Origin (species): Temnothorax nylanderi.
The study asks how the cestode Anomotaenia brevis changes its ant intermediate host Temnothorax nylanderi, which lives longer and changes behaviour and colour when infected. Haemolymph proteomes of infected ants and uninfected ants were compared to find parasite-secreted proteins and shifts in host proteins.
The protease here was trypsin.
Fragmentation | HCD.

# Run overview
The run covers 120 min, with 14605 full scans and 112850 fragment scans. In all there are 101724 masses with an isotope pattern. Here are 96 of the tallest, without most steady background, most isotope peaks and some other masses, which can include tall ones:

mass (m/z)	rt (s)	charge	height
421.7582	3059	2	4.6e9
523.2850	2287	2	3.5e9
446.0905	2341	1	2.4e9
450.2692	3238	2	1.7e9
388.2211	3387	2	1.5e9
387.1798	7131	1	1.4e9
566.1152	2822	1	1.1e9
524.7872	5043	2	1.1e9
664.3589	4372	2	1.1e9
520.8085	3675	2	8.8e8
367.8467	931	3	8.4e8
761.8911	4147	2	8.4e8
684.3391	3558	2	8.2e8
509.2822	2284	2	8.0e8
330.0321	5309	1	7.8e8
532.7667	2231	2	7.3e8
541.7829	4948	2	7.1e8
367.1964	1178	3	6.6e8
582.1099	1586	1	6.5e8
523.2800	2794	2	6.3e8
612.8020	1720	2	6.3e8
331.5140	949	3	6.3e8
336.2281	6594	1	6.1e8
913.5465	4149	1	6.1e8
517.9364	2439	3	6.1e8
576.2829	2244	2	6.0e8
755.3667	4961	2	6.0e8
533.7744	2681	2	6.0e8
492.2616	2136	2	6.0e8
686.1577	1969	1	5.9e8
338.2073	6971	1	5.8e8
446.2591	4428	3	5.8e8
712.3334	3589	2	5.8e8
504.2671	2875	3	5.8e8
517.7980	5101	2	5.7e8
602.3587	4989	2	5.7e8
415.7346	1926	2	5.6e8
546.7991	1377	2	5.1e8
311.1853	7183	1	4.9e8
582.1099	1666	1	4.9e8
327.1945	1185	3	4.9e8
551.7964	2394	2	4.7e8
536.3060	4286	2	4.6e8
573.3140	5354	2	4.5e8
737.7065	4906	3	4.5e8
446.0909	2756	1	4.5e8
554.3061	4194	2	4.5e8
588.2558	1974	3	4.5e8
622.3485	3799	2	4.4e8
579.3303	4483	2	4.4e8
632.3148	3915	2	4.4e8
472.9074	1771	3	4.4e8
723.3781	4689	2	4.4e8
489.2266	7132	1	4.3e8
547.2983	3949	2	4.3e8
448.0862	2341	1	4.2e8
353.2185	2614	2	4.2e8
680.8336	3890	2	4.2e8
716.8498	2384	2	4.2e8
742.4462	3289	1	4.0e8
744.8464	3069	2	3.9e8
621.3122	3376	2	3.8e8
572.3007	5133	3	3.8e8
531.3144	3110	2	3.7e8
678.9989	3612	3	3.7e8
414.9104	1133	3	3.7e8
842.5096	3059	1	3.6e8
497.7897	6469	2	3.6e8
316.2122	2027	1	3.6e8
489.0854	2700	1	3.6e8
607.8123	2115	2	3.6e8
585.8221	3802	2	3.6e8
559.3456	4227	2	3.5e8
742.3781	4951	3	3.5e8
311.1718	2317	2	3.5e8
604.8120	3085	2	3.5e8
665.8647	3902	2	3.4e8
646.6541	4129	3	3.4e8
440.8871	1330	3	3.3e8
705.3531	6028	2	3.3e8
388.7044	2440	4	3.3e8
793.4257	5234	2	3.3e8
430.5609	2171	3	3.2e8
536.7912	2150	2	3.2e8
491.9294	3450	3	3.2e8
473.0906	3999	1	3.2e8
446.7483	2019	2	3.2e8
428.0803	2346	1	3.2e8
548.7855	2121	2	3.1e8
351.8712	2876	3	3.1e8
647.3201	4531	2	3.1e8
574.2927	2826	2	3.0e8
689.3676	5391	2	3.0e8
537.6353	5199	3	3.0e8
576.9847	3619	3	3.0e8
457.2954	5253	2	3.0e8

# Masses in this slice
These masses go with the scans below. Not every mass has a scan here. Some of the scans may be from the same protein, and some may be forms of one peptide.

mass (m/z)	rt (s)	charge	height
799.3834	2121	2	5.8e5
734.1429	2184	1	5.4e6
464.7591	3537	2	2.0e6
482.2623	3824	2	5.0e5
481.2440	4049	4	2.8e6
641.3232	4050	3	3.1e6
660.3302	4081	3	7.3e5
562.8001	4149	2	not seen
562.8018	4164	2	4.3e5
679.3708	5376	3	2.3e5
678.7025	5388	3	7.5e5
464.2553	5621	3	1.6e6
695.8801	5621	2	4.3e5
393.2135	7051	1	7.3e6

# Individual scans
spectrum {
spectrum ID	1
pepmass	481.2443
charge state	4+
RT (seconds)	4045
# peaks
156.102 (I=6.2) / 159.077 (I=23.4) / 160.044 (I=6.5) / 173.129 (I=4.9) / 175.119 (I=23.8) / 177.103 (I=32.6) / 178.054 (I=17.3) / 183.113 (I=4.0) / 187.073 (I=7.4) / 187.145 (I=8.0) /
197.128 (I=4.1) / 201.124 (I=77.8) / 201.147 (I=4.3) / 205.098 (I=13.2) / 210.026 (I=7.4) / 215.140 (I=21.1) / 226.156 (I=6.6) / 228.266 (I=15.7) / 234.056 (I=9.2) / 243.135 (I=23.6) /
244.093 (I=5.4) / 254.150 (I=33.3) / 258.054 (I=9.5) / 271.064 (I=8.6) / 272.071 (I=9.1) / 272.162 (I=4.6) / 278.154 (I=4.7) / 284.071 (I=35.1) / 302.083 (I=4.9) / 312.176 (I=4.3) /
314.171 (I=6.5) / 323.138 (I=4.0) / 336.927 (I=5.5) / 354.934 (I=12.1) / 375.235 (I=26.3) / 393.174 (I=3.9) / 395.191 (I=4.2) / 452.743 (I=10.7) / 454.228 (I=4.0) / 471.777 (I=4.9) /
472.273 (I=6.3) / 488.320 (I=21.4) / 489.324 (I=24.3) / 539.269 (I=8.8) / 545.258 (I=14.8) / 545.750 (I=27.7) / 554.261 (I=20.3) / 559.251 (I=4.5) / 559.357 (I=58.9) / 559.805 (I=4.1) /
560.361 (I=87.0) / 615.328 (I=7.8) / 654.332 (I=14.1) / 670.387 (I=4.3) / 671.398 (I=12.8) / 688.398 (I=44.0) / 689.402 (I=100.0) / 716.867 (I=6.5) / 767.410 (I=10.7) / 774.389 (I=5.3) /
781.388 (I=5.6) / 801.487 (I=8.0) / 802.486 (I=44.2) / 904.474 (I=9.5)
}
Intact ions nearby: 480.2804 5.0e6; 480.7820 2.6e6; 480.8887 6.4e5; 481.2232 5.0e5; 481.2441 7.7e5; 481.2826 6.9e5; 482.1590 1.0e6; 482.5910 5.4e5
Annotation: 175.119 [y1 +R] | 312.176 [y2 +H] | 654.332 [y6] | 767.410 [y7 +L] | 904.474 [y8 +H] | 452.743 [y8++] | 559.805 [y10++ +TL] | 716.867 [y13++ +GEQ] | 774.389 [y14++ +D] | 205.098 [b2 +GF] | 615.328 [y11-NH3++] | 177.103 [a2]
First choice: GFVADGEQTLHLGDAVHR
Match probability: 90%
Other possibilities: n/a
From: Antithrombin-III (DBV15_10744, A0A4S2L353, Temnothorax longispinosus)
Likely also present: GTLEALSIR/2 at m/z 480.28, with 159.077 [b2] | 272.162 [b3] | 375.235 [y3] | 488.320 [y4] | 559.357 [y5] | 688.398 [y6] | 801.487 [y7]

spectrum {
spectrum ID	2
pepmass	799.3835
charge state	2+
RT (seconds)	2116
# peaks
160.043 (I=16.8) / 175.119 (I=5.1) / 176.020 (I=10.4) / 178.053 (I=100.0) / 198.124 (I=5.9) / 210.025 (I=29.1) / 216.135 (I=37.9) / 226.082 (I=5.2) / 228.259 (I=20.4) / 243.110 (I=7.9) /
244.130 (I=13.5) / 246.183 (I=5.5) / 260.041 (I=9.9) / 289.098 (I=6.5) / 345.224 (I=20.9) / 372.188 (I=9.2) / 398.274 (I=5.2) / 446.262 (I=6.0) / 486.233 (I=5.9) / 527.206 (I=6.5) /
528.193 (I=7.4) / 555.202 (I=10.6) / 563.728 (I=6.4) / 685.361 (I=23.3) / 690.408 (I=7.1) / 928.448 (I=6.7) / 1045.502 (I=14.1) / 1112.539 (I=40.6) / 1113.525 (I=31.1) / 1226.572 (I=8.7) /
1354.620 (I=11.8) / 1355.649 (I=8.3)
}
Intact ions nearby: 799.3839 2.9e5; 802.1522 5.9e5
Annotation: 175.119 [y1 +R] | 345.224 [y3 +GI] | 685.361 [y6 +PQD] | 928.448 [y8 +NE] | 1112.539 [y10 +PS] | 1226.572 [y11 +N] | 1354.620 [y12 +Q] | 244.130 [b2 +[+57.0215]-SV] | 372.188 [b3 +Q] | 486.233 [b4 +N] | 216.135 [a2]
First choice: [+57.0215]-SVQNPSNEPQDGIR
Match probability: 70%
Other possibilities: n/a
From: Antithrombin-III (DBV15_10744, A0A4S2L353, Temnothorax longispinosus), if the peptide is right

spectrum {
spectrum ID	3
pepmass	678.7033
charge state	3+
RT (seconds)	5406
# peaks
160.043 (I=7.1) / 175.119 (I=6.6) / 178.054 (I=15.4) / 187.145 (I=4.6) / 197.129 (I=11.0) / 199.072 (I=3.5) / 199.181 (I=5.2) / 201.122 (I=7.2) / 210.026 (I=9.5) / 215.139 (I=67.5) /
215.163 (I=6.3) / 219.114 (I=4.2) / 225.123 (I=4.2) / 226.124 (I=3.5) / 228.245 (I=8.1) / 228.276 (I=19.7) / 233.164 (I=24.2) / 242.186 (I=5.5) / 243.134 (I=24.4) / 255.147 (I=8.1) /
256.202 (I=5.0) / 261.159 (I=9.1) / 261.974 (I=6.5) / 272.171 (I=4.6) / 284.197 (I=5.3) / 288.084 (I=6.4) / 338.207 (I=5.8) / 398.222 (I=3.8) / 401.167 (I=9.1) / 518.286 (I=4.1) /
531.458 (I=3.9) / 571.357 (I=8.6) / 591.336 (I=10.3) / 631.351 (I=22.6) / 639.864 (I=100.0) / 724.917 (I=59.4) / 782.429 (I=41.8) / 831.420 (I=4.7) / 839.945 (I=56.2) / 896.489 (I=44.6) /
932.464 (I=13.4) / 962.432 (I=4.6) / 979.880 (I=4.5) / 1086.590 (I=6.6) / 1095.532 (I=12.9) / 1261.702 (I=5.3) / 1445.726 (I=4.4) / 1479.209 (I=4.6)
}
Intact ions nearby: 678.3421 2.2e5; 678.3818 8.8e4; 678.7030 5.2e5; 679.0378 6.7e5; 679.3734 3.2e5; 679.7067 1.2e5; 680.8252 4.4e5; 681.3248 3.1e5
Annotation: 175.119 [y1 +R] | 272.171 [y2 +P] | 571.357 [y5 +VSL] | 591.336 [y10++] | 639.864 [y11++ +P] | 724.917 [y13++ +GL] | 782.429 [y14++ +D] | 839.945 [y15++ +D] | 896.489 [y16++ +L] | 243.134 [b2 +EL] | 255.147 [y2-NH3] | 1261.702 [y11-NH3] | 631.351 [y11-NH3++] | 831.420 [y15-NH3++] | 225.123 [b2-H2O] | 338.207 [b3-H2O] | 932.464 [b9-H2O] | 1445.726 [b13-H2O] | 215.139 [a2] | 201.122 [internal-SL] | 288.084 [internal-DDG] | 401.167 [internal-LDDG]
First choice: ELLDDGLPPREVEVSLPR
Match probability: 99%
Other possibilities: n/a
From: Antithrombin-III (DBV15_10744, A0A4S2L353, Temnothorax longispinosus)

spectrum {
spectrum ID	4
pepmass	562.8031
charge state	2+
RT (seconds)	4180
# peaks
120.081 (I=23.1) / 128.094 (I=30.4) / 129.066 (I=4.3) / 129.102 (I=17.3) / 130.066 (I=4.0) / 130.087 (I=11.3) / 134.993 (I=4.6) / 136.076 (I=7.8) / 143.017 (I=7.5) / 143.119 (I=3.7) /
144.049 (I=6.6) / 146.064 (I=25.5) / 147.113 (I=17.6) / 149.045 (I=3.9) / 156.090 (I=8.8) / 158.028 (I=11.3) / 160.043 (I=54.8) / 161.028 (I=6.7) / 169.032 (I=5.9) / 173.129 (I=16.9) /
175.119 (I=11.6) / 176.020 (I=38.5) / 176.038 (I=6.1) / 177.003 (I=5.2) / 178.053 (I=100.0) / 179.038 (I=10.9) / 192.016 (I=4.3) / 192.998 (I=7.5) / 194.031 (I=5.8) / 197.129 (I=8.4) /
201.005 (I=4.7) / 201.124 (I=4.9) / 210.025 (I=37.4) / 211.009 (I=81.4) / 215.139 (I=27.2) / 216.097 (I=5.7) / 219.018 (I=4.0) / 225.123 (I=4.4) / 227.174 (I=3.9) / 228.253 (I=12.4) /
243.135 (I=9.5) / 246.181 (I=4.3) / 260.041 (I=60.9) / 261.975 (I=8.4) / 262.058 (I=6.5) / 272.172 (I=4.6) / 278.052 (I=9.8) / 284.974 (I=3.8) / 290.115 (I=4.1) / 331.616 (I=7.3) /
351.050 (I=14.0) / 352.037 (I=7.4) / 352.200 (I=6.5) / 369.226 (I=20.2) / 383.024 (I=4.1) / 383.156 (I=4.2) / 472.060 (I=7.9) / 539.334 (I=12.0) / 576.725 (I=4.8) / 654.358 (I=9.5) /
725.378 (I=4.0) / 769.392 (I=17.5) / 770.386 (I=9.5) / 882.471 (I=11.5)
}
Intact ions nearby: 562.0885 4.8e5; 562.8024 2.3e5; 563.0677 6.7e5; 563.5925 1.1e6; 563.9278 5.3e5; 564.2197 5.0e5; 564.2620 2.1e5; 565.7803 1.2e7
Relative to scan 3, this peptide measures about 909.50 Da lighter. Recurring here: scan 3's b2, y1 and y2.
Annotation: 175.119 [y1 +R] | 272.172 [y2 +P] | 369.226 [y3 +P] | 539.334 [y5 +GL] | 654.358 [y6 +D] | 769.392 [y7 +D] | 882.471 [y8 +L] | 243.135 [b2 +EL] | 352.200 [y3-NH3] | 225.123 [b2-H2O] | 215.139 [a2]
First choice: ELLDDGLPPR
Match probability: 90%
Other possibilities: n/a
From: Antithrombin-III (DBV15_10744, A0A4S2L353, Temnothorax longispinosus)

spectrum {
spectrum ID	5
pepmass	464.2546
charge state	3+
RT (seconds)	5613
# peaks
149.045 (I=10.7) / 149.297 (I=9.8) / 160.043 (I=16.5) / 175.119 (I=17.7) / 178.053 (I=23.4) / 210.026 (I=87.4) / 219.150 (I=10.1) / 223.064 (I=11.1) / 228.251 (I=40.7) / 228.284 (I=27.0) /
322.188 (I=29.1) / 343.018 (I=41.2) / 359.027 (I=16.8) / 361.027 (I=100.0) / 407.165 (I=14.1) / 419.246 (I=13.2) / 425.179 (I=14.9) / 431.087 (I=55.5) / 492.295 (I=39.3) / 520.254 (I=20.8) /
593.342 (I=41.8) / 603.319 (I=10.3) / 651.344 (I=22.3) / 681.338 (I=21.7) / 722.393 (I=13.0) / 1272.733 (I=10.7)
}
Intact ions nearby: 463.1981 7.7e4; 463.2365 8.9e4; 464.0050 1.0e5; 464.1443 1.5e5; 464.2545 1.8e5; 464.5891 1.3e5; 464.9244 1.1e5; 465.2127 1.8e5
Annotation: 175.119 [y1 +R] | 322.188 [y2 +F] | 492.295 [y4 +GI] | 593.342 [y5 +T] | 425.179 [b4] | 651.344 [b6 +IL] | 722.393 [y6-H2O] | 407.165 [b4-H2O] | 520.254 [b5-H2O]
First choice: ADHTILFTGIFR
Match probability: 99%
Other possibilities: n/a
From: Antithrombin-III (DBV15_10744, A0A4S2L353, Temnothorax longispinosus)

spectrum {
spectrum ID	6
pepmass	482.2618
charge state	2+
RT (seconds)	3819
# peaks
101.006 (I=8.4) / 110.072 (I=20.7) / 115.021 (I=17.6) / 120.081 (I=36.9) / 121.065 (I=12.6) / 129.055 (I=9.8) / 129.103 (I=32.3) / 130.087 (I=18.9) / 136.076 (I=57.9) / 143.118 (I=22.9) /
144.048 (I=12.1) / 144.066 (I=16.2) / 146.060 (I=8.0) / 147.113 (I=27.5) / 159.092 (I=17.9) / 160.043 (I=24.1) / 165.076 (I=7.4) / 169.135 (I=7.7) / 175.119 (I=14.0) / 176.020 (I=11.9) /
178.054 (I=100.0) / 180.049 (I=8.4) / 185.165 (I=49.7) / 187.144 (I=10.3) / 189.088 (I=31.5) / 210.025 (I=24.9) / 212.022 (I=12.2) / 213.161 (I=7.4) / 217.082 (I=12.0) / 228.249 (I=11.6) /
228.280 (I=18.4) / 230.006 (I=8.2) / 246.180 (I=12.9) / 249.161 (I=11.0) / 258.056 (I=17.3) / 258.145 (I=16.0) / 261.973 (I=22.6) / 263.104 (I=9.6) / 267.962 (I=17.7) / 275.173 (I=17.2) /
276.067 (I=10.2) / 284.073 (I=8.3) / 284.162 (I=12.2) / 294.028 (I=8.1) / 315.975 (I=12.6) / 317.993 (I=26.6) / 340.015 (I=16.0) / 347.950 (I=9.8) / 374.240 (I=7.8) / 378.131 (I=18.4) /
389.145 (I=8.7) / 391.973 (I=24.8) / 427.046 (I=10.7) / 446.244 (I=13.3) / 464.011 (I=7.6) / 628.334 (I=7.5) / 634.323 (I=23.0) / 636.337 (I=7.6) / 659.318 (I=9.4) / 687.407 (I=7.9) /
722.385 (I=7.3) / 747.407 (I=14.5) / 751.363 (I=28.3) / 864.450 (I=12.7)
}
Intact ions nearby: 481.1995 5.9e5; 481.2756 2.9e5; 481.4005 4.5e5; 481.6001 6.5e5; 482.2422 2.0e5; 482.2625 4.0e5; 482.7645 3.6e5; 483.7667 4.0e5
Annotation: 147.113 [y1 +K] | 275.173 [y2 +Q] | 374.240 [y3 +V] | 636.337 [y5 +FD] | 751.363 [y6 +D] | 864.450 [y7 +L] | 213.161 [b2 +VL] | 129.103 [y1-H2O] | 130.087 [y1-NH3] | 258.145 [y2-NH3] | 185.165 [a2] | 378.131 [internal-DFD] | 120.081 [F immonium]
First choice: VLDFDVQK
Match probability: 99%
Other possibilities: n/a
From: Rieske domain-containing protein (DBV15_05400, A0A4S2JAU7, Temnothorax longispinosus)

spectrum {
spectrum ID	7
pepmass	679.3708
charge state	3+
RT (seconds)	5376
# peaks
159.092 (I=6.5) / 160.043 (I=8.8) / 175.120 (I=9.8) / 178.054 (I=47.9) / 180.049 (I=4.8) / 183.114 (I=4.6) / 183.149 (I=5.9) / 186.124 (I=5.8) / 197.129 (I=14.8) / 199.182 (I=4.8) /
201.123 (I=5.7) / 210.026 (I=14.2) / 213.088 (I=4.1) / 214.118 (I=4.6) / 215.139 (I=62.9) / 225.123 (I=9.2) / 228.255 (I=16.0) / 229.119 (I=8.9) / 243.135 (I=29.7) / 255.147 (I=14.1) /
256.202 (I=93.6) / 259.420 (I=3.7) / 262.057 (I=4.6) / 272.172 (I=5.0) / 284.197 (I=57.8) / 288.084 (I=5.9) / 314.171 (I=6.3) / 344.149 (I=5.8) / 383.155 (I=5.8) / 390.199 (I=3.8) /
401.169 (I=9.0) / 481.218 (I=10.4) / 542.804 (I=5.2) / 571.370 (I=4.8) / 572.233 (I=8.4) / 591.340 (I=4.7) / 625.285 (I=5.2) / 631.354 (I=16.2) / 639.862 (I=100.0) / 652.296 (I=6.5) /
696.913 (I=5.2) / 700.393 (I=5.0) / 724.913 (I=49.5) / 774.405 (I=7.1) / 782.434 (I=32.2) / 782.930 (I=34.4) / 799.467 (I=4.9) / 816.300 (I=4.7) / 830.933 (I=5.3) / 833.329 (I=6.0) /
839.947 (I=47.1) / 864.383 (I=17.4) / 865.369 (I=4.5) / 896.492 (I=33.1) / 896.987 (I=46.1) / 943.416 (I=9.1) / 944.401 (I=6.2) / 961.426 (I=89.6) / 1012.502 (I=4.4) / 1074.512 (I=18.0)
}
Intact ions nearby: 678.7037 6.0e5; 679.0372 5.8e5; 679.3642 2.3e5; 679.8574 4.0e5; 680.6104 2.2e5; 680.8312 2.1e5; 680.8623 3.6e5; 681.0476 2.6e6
Annotation: 175.120 [y1 +R] | 272.172 [y2 +P] | 700.393 [y6] | 799.467 [y7 +V] | 542.804 [y9++ +RE] | 591.340 [y10++ +P] | 639.862 [y11++ +P] | 724.913 [y13++ +GL] | 782.434 [y14++ +D] | 839.947 [y15++ +D] | 896.492 [y16++ +L] | 243.135 [b2 +EL] | 255.147 [y2-NH3] | 631.354 [y11-NH3++] | 830.933 [y15-H2O++] | 225.123 [b2-H2O] | 625.285 [b6-H2O] | 215.139 [a2] | 183.114 [internal-SL-H2O] | 201.123 [internal-SL] | 229.119 [internal-LD] | 288.084 [internal-DDG] | 401.169 [internal-LDDG] | 782.930 [y14++ isotope] | 896.987 [y16++ isotope]
First choice: ELLDDGLPPREVEVSLPR at M+2
Match probability: 99%
Other possibilities: n/a
From: Antithrombin-III (DBV15_10744, A0A4S2L353, Temnothorax longispinosus)

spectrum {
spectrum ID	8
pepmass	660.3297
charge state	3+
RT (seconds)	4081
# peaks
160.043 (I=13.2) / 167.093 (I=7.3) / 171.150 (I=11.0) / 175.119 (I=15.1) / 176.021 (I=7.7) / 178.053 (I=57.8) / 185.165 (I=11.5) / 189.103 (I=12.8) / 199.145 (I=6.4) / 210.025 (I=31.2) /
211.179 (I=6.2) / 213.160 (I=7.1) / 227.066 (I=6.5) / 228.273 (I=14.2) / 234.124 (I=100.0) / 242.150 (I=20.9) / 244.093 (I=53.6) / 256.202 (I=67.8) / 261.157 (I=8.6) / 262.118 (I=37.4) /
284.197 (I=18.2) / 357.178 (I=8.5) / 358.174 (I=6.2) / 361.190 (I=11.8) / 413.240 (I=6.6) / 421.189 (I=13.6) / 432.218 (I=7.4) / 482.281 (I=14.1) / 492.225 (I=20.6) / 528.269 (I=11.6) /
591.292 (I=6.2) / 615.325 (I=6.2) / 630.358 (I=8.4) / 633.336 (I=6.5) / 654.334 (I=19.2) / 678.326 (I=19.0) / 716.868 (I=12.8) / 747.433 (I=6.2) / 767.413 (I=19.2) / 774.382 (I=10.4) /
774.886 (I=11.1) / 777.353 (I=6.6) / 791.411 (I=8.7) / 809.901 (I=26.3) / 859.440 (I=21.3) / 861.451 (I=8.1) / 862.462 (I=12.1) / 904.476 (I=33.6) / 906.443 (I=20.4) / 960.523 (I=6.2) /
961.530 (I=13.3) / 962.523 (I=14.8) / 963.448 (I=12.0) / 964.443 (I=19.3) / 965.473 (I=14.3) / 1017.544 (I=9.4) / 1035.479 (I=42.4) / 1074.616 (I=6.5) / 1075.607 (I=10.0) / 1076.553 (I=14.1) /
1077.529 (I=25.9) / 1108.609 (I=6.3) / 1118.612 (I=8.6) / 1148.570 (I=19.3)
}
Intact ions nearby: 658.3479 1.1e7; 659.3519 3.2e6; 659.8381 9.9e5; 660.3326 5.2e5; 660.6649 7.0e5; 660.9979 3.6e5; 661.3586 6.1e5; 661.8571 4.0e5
Relative to scan 1, this peptide measures about 57.02 Da heavier. Recurring here: that scan's y1, y6, y7, y8, y13++ and y14++. Moved by the same mass: that scan's b2 to 262.118.
Annotation: 175.119 [y1 +R] | 482.281 [y4 +AVH] | 654.334 [y6 +GD] | 767.413 [y7 +L] | 904.476 [y8 +H] | 1017.544 [y9 +L] | 1118.612 [y10 +T] | 716.868 [y13++ +GEQ] | 774.382 [y14++ +D] | 809.901 [y15++ +A] | 859.440 [y16++ +V] | 262.118 [b2 +[+57.0215]-GF] | 361.190 [b3 +V] | 432.218 [b4 +A] | 615.325 [y11-NH3++] | 234.124 [a2] | 244.093 [internal-ADG] | 357.178 [internal-LGDA] | 774.886 [y14++ isotope]
First choice: [+57.0215]-GFVADGEQTLHLGDAVHR
Match probability: 65%
Other possibilities: n/a
From: Antithrombin-III (DBV15_10744, A0A4S2L353, Temnothorax longispinosus), if the peptide is right

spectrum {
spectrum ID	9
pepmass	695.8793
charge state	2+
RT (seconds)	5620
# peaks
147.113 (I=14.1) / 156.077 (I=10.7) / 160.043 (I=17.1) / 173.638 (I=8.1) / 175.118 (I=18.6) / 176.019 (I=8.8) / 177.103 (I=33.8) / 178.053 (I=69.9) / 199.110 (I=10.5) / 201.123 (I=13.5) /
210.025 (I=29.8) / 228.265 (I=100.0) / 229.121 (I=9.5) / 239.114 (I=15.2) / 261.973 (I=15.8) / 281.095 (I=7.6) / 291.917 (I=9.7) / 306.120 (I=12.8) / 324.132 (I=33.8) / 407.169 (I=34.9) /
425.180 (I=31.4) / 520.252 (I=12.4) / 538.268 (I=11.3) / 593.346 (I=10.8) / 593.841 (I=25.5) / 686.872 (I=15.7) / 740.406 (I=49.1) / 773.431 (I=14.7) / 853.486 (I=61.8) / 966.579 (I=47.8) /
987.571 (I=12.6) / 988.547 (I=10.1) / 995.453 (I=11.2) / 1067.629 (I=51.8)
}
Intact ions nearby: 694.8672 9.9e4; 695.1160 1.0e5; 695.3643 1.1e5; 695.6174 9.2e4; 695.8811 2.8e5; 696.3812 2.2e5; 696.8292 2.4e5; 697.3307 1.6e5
Same neutral mass as scan 5, in a different charge state and at about the same time. Shared peaks include scan 5's b4, y1 and y5.
Annotation: 175.118 [y1 +R] | 593.346 [y5] | 740.406 [y6 +F] | 853.486 [y7 +L] | 966.579 [y8 +I] | 1067.629 [y9 +T] | 324.132 [b3 +ADH] | 425.180 [b4 +T] | 538.268 [b5 +I] | 593.841 [y10-H2O++] | 306.120 [b3-H2O] | 407.169 [b4-H2O] | 520.252 [b5-H2O] | 686.872 [parent-H2O++] | 239.114 [internal-HT]
First choice: ADHTILFTGIFR
Match probability: 99%
Other possibilities: n/a
From: Antithrombin-III (DBV15_10744, A0A4S2L353, Temnothorax longispinosus)

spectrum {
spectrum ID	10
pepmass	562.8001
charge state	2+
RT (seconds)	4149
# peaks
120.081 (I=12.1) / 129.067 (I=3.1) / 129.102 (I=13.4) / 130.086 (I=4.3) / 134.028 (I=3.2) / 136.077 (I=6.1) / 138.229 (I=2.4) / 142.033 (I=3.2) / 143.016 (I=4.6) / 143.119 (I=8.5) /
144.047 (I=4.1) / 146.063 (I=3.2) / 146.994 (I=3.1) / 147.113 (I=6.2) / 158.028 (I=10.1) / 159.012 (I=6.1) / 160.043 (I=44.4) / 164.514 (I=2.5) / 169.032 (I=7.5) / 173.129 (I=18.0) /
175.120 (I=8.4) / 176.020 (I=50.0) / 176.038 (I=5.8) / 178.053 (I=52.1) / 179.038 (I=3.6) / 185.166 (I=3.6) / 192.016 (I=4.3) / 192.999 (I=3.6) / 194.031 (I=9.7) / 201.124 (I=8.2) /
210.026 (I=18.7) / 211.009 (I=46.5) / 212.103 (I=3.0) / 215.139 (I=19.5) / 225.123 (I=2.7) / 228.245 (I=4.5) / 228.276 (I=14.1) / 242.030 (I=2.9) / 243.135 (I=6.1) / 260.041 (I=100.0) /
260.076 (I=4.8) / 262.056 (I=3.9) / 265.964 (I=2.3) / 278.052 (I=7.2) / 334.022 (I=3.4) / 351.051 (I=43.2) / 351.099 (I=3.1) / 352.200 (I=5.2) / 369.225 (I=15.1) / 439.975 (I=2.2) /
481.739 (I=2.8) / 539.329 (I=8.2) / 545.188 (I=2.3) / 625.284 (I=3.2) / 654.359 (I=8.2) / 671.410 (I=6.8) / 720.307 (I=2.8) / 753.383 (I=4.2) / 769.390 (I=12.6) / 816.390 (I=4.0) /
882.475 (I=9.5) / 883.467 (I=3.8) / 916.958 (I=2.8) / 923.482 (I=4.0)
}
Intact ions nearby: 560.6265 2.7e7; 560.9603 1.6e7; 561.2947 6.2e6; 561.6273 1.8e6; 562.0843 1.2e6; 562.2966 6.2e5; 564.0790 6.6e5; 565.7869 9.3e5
Same precursor as scan 4. The peaks in common include scan 4's b2, y1, y3, y5, y6, y7 and y8.
Annotation: 175.120 [y1 +R] | 369.225 [y3 +PP] | 539.329 [y5 +GL] | 654.359 [y6 +D] | 769.390 [y7 +D] | 882.475 [y8 +L] | 243.135 [b2 +EL] | 352.200 [y3-NH3] | 225.123 [b2-H2O] | 625.284 [b6-H2O] | 215.139 [a2]
First choice: ELLDDGLPPR
Match probability: 90%
Other possibilities: n/a
From: Antithrombin-III (DBV15_10744, A0A4S2L353, Temnothorax longispinosus)

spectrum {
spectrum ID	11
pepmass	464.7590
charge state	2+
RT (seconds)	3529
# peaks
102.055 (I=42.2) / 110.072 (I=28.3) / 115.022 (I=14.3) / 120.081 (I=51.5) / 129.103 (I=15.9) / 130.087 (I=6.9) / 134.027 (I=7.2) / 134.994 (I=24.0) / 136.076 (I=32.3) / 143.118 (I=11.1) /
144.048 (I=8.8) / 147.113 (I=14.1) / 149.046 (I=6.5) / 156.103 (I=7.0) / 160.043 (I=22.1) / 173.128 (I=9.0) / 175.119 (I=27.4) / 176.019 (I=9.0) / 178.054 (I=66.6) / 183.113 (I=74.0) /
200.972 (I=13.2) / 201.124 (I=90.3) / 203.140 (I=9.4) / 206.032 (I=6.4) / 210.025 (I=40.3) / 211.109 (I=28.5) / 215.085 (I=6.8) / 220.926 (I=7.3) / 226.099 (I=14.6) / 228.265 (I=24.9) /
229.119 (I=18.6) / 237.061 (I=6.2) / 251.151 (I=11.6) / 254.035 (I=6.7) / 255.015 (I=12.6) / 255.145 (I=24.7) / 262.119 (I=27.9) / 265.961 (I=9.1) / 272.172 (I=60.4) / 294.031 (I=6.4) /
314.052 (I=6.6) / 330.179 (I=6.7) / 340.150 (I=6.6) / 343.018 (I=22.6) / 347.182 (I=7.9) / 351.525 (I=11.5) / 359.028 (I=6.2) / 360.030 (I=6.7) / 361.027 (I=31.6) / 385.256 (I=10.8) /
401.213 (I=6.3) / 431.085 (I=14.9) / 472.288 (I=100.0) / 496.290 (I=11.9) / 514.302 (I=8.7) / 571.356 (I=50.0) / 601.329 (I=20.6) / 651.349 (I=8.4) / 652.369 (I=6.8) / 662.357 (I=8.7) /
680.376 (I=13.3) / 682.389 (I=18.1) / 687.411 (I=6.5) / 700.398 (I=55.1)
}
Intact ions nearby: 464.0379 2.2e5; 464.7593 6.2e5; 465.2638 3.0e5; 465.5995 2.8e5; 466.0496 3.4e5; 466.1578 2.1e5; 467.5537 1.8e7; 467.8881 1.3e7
Compared with scan 3, this peptide measures about 1105.58 Da lighter. Recurring here: that scan's y1, y2 and y5.
Annotation: 175.119 [y1 +R] | 272.172 [y2 +P] | 385.256 [y3 +L] | 472.288 [y4 +S] | 571.356 [y5 +V] | 700.398 [y6 +E] | 229.119 [b2 +EV] | 255.145 [y2-NH3] | 682.389 [y6-H2O] | 211.109 [b2-H2O] | 340.150 [b3-H2O] | 102.055 [a1] | 201.124 [a2]
First choice: EVEVSLPR
Match probability: 99%
Other possibilities: n/a
From: Antithrombin-III (DBV15_10744, A0A4S2L353, Temnothorax longispinosus)

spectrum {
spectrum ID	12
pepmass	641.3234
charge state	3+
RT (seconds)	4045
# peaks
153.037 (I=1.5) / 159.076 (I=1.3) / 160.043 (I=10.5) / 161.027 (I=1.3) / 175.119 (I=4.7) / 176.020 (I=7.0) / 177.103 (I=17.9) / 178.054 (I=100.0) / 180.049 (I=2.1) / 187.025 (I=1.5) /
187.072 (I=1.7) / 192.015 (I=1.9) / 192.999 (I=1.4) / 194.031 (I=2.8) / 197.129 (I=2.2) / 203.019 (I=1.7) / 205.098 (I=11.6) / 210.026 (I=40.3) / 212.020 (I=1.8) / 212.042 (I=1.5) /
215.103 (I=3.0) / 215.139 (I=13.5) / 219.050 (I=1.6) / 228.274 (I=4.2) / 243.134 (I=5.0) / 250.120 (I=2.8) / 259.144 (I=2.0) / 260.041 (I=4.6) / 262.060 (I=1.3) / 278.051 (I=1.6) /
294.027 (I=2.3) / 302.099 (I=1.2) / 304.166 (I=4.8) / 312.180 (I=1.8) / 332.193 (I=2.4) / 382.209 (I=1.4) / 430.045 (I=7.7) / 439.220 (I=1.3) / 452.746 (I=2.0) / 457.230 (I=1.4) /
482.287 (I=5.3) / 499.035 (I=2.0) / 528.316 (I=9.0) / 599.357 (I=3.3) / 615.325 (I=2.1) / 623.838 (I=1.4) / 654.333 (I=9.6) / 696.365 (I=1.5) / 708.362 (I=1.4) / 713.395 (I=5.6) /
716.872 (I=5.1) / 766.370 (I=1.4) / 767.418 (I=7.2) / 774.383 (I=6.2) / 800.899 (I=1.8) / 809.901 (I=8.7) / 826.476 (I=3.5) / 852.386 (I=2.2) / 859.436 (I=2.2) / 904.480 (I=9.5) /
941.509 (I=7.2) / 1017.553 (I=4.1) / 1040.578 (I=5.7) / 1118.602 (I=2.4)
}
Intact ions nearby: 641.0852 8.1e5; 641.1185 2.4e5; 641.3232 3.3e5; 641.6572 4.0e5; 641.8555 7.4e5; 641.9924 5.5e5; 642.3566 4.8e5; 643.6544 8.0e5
The same neutral mass as scan 1, at another charge and at about the same time. Recurring here: that scan's y1, y2, y6, y7, y8, y8++, y13++ and y14++.
Annotation: 175.119 [y1 +R] | 312.180 [y2 +H] | 482.287 [y4 +AV] | 654.333 [y6 +GD] | 767.418 [y7 +L] | 904.480 [y8 +H] | 452.746 [y8++] | 1017.553 [y9 +L] | 1118.602 [y10 +T] | 623.838 [y11++ +Q] | 716.872 [y13++ +GE] | 774.383 [y14++ +D] | 809.901 [y15++ +A] | 859.436 [y16++ +V] | 205.098 [b2 +GF] | 304.166 [b3 +V] | 615.325 [y11-NH3++] | 708.362 [y13-NH3++] | 800.899 [y15-H2O++] | 177.103 [a2] | 302.099 [internal-DGE]
First choice: GFVADGEQTLHLGDAVHR
Match probability: 99%
Other possibilities: n/a
From: Antithrombin-III (DBV15_10744, A0A4S2L353, Temnothorax longispinosus)

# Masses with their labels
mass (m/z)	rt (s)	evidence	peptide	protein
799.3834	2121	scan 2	[+57.0215]-SVQNPSNEPQDGIR (uncertain)	Antithrombin-III (A0A4S2L353), if the peptide is right
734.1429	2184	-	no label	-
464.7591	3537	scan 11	EVEVSLPR	Antithrombin-III (A0A4S2L353)
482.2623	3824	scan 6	VLDFDVQK	Rieske domain-containing protein (A0A4S2JAU7)
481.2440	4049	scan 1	GFVADGEQTLHLGDAVHR	Antithrombin-III (A0A4S2L353)
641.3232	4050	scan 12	GFVADGEQTLHLGDAVHR	Antithrombin-III (A0A4S2L353)
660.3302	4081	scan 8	[+57.0215]-GFVADGEQTLHLGDAVHR (uncertain)	Antithrombin-III (A0A4S2L353), if the peptide is right
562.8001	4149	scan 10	ELLDDGLPPR	Antithrombin-III (A0A4S2L353)
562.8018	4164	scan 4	ELLDDGLPPR	Antithrombin-III (A0A4S2L353)
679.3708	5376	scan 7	ELLDDGLPPREVEVSLPR at M+2	Antithrombin-III (A0A4S2L353)
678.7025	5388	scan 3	ELLDDGLPPREVEVSLPR	Antithrombin-III (A0A4S2L353)
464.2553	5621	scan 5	ADHTILFTGIFR	Antithrombin-III (A0A4S2L353)
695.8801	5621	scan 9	ADHTILFTGIFR	Antithrombin-III (A0A4S2L353)
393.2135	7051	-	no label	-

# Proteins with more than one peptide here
- Scans 1, 3, 4, 5, 7, 9, 10, 11 and 12: 5 peptides of Antithrombin-III (DBV15_10744, A0A4S2L353, Temnothorax longispinosus). These scans cover residues 295-312, 343-360 and 406-417 of its 433 residues. Scans 2 and 8 may belong here too.